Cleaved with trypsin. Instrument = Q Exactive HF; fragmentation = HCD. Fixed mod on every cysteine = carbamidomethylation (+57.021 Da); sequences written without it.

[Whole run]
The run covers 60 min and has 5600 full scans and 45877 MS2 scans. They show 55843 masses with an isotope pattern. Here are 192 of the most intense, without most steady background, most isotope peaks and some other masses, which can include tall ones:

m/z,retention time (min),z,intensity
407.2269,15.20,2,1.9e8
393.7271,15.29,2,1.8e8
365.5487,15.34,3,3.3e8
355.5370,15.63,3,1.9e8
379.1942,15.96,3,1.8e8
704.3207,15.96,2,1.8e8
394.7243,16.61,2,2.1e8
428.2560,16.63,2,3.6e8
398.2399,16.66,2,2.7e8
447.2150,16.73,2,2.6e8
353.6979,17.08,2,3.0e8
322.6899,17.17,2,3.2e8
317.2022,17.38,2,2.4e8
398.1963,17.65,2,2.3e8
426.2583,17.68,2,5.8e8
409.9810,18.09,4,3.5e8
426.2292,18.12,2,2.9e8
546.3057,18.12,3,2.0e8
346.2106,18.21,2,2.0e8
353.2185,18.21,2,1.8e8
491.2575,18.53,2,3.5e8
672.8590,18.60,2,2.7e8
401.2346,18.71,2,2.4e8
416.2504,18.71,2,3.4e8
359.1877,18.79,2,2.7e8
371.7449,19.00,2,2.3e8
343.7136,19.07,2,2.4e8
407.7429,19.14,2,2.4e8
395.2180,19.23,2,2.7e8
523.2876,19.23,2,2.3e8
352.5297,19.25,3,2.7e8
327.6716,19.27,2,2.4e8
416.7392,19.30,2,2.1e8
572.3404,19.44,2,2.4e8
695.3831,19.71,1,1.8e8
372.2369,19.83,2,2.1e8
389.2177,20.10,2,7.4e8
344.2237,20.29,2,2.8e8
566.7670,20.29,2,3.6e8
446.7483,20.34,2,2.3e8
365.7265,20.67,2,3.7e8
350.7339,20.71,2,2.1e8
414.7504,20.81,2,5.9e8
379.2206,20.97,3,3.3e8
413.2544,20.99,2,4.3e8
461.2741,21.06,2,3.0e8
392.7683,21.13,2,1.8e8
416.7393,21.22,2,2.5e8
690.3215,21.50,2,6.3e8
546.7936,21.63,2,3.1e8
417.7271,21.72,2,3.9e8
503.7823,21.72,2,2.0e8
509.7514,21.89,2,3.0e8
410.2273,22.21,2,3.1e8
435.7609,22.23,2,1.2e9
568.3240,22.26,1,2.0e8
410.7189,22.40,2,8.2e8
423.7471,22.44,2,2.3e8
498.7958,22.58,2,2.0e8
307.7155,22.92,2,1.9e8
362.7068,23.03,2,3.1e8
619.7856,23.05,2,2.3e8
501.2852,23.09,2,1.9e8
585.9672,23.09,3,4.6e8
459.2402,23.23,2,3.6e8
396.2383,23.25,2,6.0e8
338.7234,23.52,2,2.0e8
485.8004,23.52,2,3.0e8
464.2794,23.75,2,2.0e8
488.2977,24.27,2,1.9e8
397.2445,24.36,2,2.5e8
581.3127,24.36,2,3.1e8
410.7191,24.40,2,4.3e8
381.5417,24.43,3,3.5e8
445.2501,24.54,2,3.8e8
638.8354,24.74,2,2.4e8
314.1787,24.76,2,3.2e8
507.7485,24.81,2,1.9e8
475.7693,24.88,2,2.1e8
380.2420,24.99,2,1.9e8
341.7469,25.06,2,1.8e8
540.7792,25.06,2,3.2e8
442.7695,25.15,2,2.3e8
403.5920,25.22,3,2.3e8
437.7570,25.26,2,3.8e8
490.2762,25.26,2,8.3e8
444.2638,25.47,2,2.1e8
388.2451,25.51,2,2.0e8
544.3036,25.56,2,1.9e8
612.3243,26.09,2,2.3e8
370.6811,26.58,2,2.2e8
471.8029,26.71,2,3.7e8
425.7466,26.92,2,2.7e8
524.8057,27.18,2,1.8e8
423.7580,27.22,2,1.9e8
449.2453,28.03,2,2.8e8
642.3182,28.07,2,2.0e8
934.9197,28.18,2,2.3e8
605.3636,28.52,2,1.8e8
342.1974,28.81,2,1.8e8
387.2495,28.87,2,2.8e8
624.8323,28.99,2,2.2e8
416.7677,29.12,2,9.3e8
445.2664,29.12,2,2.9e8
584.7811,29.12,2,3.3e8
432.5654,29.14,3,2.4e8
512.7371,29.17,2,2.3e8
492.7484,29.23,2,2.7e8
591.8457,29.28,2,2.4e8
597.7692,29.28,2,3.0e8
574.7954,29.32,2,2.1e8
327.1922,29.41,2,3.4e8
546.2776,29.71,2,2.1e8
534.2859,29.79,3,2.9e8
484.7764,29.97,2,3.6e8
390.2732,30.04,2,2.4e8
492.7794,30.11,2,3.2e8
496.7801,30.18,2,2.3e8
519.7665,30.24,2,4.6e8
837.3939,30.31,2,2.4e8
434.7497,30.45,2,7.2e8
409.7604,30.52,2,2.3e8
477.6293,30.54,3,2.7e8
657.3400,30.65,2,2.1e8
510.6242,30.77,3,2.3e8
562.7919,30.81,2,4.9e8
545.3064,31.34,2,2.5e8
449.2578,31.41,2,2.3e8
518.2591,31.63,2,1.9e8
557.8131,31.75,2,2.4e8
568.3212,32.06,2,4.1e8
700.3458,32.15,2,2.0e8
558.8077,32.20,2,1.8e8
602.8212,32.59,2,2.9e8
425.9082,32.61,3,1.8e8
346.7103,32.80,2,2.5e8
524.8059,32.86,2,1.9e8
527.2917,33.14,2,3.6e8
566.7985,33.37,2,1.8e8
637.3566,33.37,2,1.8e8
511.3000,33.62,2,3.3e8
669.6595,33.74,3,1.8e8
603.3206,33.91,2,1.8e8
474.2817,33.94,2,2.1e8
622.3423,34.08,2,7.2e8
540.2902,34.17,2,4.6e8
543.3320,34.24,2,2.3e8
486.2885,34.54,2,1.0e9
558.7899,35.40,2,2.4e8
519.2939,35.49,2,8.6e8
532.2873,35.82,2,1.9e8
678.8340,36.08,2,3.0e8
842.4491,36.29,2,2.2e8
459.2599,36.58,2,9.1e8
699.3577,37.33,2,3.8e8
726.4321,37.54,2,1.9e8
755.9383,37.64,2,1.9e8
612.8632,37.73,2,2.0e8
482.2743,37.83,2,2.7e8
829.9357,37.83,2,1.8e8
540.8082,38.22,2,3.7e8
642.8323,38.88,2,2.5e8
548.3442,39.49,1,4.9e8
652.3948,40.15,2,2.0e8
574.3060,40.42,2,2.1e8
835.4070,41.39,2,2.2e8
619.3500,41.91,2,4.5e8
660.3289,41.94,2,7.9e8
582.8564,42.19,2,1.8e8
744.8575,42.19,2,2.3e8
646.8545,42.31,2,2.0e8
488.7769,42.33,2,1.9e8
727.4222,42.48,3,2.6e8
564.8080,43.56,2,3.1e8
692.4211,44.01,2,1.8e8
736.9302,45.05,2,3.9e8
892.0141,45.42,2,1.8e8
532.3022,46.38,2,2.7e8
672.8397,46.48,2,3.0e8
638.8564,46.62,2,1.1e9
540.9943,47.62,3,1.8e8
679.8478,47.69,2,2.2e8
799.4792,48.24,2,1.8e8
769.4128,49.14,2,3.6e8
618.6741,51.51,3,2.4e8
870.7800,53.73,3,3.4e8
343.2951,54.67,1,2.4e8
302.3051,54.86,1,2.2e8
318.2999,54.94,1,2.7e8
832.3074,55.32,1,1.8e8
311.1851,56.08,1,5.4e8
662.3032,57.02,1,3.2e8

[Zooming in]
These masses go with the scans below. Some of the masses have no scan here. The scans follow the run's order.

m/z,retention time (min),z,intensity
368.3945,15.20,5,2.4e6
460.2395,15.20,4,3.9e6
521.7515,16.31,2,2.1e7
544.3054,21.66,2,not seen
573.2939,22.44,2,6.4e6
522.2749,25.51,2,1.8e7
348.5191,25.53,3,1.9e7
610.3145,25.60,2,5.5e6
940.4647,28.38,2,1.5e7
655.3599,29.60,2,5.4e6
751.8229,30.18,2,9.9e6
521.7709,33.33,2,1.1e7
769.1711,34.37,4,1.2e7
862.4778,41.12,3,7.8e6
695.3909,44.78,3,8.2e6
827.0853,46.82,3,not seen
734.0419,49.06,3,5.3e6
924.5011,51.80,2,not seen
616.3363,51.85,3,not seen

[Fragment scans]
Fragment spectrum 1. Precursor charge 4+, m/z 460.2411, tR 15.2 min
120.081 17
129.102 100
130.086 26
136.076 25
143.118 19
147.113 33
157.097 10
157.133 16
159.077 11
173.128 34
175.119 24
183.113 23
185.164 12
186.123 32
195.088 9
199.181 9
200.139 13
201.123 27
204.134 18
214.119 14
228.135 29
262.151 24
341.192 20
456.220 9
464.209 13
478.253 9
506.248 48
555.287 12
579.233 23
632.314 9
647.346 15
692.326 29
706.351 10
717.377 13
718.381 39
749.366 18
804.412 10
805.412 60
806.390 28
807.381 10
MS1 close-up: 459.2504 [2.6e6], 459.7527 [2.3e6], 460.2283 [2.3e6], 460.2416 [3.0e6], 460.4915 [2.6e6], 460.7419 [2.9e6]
Proposed sequence: DRPHVNVGTIGHVDHGK
Probability correct: 90%
Peaks accounted for:
129.102: y1-H2O
130.086: y1-NH3
147.113: y1
186.123: y2-H2O
204.134: y2
341.192: y3
456.220: y4
478.253: a4
506.248: b4
555.287: y5
749.366: y7

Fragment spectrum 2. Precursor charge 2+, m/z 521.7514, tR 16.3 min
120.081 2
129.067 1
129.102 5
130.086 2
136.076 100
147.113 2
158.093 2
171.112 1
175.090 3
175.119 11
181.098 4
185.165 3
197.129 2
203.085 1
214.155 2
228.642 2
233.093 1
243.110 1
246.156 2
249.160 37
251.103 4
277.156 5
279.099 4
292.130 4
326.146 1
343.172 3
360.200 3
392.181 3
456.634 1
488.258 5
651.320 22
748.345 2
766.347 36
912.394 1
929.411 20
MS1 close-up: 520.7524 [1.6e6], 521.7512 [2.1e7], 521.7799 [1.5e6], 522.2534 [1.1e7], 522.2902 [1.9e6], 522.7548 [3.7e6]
Proposed sequence: IYDYQNAR
Probability correct: 99%
Peaks accounted for:
136.076: immonium Y
158.093: y1-NH3
175.119: y1
243.110: internal QN
246.156: y2
249.160: a2
251.103: internal YD-CO
277.156: b2
279.099: internal YD
292.130: internal YQ
343.172: y3-NH3
360.200: y3
392.181: b3
488.258: y4
651.320: y5
766.347: y6
929.411: y7

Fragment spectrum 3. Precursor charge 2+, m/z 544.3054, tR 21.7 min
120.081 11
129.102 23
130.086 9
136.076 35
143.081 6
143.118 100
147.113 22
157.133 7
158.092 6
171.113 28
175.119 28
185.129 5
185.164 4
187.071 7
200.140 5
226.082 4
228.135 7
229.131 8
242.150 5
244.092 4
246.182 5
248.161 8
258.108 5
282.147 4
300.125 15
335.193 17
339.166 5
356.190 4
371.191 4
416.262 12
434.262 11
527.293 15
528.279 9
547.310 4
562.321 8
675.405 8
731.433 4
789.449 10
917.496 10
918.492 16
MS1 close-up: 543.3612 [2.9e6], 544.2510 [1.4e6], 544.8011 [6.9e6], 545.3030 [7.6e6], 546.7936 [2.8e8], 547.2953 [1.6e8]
Proposed sequence: LGDRVMQIR
Probability correct: 45%
Close rivals: anything else, probability 55%
Peaks accounted for:
143.118: a2
158.092: y1-NH3
171.113: b2
175.119: y1
416.262: y3
917.496: y7

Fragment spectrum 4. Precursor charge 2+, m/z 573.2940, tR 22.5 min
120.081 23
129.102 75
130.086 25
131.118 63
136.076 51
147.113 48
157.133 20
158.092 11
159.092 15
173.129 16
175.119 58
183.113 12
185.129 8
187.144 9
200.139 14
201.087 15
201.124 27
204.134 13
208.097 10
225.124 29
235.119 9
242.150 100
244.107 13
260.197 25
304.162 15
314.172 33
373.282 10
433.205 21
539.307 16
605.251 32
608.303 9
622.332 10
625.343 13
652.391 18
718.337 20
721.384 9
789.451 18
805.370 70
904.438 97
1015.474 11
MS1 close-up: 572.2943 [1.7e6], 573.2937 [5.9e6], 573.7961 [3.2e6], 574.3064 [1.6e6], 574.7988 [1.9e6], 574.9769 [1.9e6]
Proposed sequence: LQVSLGDEER
Probability correct: 70%
Close rivals: IQVSLGDEER, probability 30%
Fragments explained for the first candidate:
158.092: y1-NH3
173.129: internal SL-CO
175.119: y1
183.113: internal SL-H2O
201.124: internal SL
225.124: b2-NH3
242.150: b2
304.162: y2
433.205: y3
605.251: y5
718.337: y6
805.370: y7
904.438: y8
1015.474: y9-NH3

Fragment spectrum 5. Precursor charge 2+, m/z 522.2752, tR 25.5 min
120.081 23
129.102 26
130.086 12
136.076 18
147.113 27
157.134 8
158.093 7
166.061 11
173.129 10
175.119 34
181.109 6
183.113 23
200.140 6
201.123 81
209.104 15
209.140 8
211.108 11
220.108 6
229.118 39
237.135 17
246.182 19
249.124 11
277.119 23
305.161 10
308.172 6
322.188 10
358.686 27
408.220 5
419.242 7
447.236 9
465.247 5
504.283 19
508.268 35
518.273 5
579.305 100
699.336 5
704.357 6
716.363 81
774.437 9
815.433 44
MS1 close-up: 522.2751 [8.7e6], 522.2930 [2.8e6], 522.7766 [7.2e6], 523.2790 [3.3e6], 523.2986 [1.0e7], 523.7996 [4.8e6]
Proposed sequence: EVVHAWFR
Probability correct: 99%
Peaks accounted for:
120.081: immonium F
158.093: y1-NH3
175.119: y1
181.109: internal HA-CO
201.123: a2
209.104: internal HA
209.140: internal VH-CO
211.108: b2-H2O
229.118: b2
237.135: internal VH
305.161: y2-NH3
308.172: internal VHA
322.188: y2
358.686: y5++
408.220: y6++
447.236: b4-H2O
465.247: b4
508.268: y3
518.273: b5-H2O
579.305: y4
699.336: y5-NH3
704.357: b6-H2O
716.363: y5
815.433: y6

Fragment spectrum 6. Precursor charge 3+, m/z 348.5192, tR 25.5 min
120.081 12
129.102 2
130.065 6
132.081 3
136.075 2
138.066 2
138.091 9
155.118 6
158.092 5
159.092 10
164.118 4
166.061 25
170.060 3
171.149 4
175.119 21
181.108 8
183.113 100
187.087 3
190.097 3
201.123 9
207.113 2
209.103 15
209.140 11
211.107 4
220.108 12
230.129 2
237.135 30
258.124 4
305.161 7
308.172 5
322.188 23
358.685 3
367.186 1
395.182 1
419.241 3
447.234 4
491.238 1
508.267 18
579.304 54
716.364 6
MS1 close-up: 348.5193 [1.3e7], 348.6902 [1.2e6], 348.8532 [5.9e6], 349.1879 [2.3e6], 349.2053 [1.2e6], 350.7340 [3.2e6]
Same neutral mass as scan 5, at another charge and at about the same time. The peaks in common include that scan's y1, y2, y3, y4, y5 and y5++.
Proposed sequence: EVVHAWFR
Probability correct: 99%
Peaks accounted for:
120.081: immonium F
158.092: y1-NH3
159.092: immonium W
175.119: y1
201.123: a2
211.107: b2-H2O
305.161: y2-NH3
308.172: internal VHA
322.188: y2
358.685: y5++
395.182: internal HAW
447.234: b4-H2O
491.238: y3-NH3
508.267: y3
579.304: y4
716.364: y5

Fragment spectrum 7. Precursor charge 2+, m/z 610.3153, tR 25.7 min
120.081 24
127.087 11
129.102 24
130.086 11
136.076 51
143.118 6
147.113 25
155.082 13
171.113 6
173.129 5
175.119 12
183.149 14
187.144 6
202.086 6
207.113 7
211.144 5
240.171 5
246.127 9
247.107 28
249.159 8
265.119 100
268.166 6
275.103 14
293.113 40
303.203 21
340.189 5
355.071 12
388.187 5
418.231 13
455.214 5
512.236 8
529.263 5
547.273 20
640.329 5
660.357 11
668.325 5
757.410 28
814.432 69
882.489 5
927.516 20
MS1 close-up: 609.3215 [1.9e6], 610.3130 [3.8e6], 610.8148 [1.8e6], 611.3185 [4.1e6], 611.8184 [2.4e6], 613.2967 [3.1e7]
Proposed sequence: EYIGPIEN[Deamidated]GVK
Probability correct: 99%
Peaks accounted for:
127.087: internal GP-CO
129.102: y1-H2O
130.086: y1-NH3
136.076: immonium Y
143.118: internal IG-CO
147.113: y1
155.082: internal GP
171.113: internal IG
183.149: internal PI-CO
211.144: internal PI
265.119: a2
268.166: internal IGP
275.103: b2-H2O
293.113: b2
303.203: y3
340.189: internal PIE
388.187: b3-H2O
418.231: y4
455.214: internal PIEN[Deamidated]
512.236: internal PIEN[Deamidated]G
529.263: y5-H2O
547.273: y5
660.357: y6
757.410: y7
814.432: y8
927.516: y9

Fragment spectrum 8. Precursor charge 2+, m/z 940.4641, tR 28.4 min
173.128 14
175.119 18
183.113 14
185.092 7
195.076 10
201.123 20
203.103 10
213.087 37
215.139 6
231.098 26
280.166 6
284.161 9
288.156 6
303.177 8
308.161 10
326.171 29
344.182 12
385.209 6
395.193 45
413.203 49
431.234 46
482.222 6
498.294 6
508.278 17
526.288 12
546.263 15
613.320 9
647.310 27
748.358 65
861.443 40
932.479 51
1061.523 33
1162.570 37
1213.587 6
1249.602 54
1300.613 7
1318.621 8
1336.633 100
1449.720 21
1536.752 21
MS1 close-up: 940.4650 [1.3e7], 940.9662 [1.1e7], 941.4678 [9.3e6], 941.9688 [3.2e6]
Proposed sequence: ETLSLSSTEALTTDQQR
Probability correct: 99%
Peaks accounted for:
173.128: internal LS-CO
175.119: y1
183.113: internal LS-H2O
201.123: internal LS
203.103: a2
213.087: b2-H2O
215.139: internal TL
231.098: b2
288.156: internal SLS
303.177: y2
326.171: b3-H2O
344.182: b3
413.203: b4-H2O
431.234: y3
526.288: b5-H2O
546.263: y4
613.320: b6-H2O
647.310: y5
748.358: y6
861.443: y7
932.479: y8
1061.523: y9
1162.570: y10
1249.602: y11
1318.621: y12-H2O
1336.633: y12
1536.752: y14

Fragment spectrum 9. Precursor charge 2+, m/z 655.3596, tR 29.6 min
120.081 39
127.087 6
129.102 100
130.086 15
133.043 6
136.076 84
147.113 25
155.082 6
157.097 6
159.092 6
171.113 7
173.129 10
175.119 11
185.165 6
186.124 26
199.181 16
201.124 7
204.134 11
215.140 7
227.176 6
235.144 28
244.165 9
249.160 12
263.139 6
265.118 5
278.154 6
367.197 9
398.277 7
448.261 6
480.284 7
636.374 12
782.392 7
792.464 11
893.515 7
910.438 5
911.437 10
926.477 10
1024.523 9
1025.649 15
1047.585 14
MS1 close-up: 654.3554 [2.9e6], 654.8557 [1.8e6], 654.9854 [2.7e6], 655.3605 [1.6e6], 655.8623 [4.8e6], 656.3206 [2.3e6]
Proposed sequence: VYGPTGVGVLYGK
Probability correct: 99%
Peaks accounted for:
129.102: y1-H2O
130.086: y1-NH3
136.076: immonium Y
147.113: y1
186.124: y2-H2O
204.134: y2
235.144: a2
263.139: b2
367.197: y3
480.284: y4
636.374: y6
792.464: y8
893.515: y9
1047.585: y11

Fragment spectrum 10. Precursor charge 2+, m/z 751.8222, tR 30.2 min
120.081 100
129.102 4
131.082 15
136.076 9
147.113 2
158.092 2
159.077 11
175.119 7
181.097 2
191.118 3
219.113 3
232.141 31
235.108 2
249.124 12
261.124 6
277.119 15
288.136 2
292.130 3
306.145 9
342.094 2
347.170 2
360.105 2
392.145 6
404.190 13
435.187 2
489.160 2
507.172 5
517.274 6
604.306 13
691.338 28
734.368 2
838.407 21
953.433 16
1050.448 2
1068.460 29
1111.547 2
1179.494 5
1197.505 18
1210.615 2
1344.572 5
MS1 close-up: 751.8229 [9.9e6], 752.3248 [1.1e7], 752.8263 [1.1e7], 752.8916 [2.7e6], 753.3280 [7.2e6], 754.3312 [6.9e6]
Proposed sequence: SAFEDDFSSIGDGR
Probability correct: 99%
Peaks accounted for:
120.081: immonium F
131.082: a2
158.092: y1-NH3
159.077: b2
175.119: y1
191.118: internal AF-CO
219.113: internal AF
232.141: y2
235.108: internal FS
249.124: internal FE-CO
277.119: internal FE
288.136: b3-H2O
306.145: b3
342.094: internal EDD-H2O
347.170: y3
360.105: internal EDD
392.145: internal FED
404.190: y4
435.187: b4
507.172: internal FEDD
517.274: y5
604.306: y6
691.338: y7
838.407: y8
953.433: y9
1050.448: y10-H2O
1068.460: y10
1179.494: y11-H2O
1197.505: y11
1344.572: y12

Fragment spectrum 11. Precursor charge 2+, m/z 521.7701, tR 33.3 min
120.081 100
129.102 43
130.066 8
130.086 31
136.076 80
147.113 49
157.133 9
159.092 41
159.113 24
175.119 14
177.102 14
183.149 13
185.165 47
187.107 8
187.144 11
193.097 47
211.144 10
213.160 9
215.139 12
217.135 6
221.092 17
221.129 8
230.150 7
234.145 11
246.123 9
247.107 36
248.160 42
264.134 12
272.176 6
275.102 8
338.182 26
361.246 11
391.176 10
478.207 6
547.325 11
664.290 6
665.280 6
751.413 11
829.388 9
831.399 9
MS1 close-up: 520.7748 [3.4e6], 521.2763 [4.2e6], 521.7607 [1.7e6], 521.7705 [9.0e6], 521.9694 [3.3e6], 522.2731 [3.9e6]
Proposed sequence: QYGFWITK
Probability correct: 99%
Peaks accounted for:
120.081: immonium F
129.102: y1-H2O
130.086: y1-NH3
136.076: immonium Y
147.113: y1
159.092: immonium W
187.144: internal IT-CO
193.097: internal YG-CO
215.139: internal IT
221.092: internal YG
230.150: y2-H2O
248.160: y2
264.134: a2
275.102: b2-NH3
361.246: y3
391.176: internal GFW
478.207: b4-H2O
547.325: y4
664.290: b5-H2O
751.413: y6

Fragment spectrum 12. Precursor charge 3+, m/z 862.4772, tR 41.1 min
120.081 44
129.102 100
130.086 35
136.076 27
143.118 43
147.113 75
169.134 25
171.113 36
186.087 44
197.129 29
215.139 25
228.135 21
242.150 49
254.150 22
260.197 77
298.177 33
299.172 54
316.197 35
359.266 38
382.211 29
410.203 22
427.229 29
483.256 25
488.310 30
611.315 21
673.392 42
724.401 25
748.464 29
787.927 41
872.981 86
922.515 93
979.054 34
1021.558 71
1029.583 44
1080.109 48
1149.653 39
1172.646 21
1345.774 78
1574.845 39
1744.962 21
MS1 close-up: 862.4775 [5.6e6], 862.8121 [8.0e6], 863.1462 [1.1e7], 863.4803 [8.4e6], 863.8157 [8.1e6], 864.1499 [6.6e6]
Proposed sequence: AGLGQTTIVGIGGDPVKGTDFIEVLK
Probability correct: 99%
Peaks accounted for:
120.081: immonium F
129.102: y1-H2O
130.086: y1-NH3
143.118: internal GL-CO
147.113: y1
169.134: internal PV-CO
171.113: internal GL
186.087: internal GQ
197.129: internal PV
215.139: internal TI
228.135: internal GLG
242.150: b3
260.197: y2
299.172: b4
359.266: y3
410.203: b5-NH3
427.229: b5
488.310: y4
611.315: b7-H2O
673.392: y12++
724.401: b8-H2O
748.464: y6
787.927: y15++
872.981: y17++
922.515: y18++
979.054: y19++
1021.558: y9
1029.583: y20++
1080.109: y21++
1149.653: y10
1172.646: y23++
1345.774: y12
1574.845: y15
1744.962: y17

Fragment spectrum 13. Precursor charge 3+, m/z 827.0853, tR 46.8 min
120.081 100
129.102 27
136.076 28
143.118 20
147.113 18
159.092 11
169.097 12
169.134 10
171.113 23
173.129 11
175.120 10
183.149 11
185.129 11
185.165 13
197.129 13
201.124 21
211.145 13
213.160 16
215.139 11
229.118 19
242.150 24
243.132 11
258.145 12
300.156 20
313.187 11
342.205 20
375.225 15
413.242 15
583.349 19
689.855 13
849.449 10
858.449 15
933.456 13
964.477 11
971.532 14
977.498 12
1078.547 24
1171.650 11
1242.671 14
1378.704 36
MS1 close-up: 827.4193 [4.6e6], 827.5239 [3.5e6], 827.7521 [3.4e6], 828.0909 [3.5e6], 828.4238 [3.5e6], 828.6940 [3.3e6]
Proposed sequence: no peptide assigned

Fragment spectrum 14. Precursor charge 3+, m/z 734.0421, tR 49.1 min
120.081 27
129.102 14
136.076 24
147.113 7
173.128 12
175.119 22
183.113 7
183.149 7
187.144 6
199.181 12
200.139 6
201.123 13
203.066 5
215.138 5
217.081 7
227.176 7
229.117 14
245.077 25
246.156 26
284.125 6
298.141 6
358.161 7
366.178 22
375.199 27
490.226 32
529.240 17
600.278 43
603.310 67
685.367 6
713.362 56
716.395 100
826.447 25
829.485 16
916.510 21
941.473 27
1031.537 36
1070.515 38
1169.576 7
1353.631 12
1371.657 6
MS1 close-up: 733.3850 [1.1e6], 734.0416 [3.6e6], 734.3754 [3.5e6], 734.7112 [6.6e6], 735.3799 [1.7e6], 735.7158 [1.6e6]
Proposed sequence: DLHYAIIDEVDSILIDEAR
Probability correct: 99%
Peaks accounted for:
136.076: immonium Y
175.119: y1
199.181: internal II-CO
201.123: a2
203.066: internal DS
217.081: internal DE-CO
227.176: internal II
229.117: b2
245.077: internal DE
246.156: y2
358.161: internal IDE
366.178: b3
375.199: y3
490.226: y4
529.240: b4
600.278: b5
603.310: y5
685.367: a6
713.362: b6
716.395: y6
826.447: b7
829.485: y7
916.510: y8
941.473: b8
1031.537: y9
1070.515: b9
1169.576: b10
1353.631: b12-H2O

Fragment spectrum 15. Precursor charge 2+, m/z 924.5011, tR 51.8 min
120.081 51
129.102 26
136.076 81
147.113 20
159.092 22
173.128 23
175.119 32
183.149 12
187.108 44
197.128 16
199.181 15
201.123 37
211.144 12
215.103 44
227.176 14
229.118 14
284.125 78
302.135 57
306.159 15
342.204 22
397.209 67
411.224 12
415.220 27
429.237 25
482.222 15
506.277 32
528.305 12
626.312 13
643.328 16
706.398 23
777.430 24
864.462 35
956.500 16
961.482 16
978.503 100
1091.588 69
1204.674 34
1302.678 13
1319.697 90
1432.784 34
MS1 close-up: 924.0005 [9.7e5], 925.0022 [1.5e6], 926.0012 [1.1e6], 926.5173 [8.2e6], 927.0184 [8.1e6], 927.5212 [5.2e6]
Proposed sequence: DVSLIDLLNSASISIMR as its M+1 isotope
Probability correct: 99%
Peaks accounted for:
173.128: internal SL-CO
175.119: y1
187.108: a2
199.181: internal LI-CO
201.123: internal SL
215.103: b2
227.176: internal LI
229.118: internal ID
284.125: b3-H2O
302.135: b3
306.159: y2
342.204: internal LID
397.209: b4-H2O
415.220: b4
429.237: internal SLID
506.277: y4
528.305: b5
643.328: b6
706.398: y6
777.430: y7
864.462: y8
961.482: y9-NH3
978.503: y9
1091.588: y10
1204.674: y11
1302.678: y12-NH3
1319.697: y12
1432.784: y13

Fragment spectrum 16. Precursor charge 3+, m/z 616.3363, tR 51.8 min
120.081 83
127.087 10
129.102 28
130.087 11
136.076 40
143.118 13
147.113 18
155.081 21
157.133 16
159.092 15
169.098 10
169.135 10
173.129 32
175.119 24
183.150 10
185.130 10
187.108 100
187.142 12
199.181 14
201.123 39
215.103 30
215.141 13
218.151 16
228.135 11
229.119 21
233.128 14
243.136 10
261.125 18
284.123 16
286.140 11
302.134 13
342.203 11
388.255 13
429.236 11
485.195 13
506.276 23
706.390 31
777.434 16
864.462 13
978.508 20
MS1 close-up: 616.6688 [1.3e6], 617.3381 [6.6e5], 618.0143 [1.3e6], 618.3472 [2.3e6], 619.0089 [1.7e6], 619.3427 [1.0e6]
Proposed sequence: DVSLIDLLNSASISIMR
Probability correct: 99%
Peaks accounted for:
175.119: y1
187.108: a2
215.103: b2
284.123: b3-H2O
302.134: b3
342.203: internal LID
429.236: internal SLID
506.276: y4
706.390: y6
777.434: y7
864.462: y8
978.508: y9

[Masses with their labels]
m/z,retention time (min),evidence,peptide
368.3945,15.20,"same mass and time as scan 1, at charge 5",DRPHVNVGTIGHVDHGK
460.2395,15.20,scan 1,DRPHVNVGTIGHVDHGK
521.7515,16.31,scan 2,IYDYQNAR
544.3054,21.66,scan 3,LGDRVMQIR (only a guess)
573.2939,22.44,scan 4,LQVSLGDEER (I or L uncertain)
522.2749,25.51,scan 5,EVVHAWFR
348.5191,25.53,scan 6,EVVHAWFR
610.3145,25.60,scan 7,EYIGPIEN[Deamidated]GVK
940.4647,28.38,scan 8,ETLSLSSTEALTTDQQR
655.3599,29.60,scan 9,VYGPTGVGVLYGK
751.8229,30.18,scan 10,SAFEDDFSSIGDGR
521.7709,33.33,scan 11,QYGFWITK
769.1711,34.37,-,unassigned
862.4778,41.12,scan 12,AGLGQTTIVGIGGDPVKGTDFIEVLK
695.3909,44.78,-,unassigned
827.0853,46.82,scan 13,unassigned
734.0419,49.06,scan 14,DLHYAIIDEVDSILIDEAR
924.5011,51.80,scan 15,DVSLIDLLNSASISIMR as its M+1 isotope
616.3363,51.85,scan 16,DVSLIDLLNSASISIMR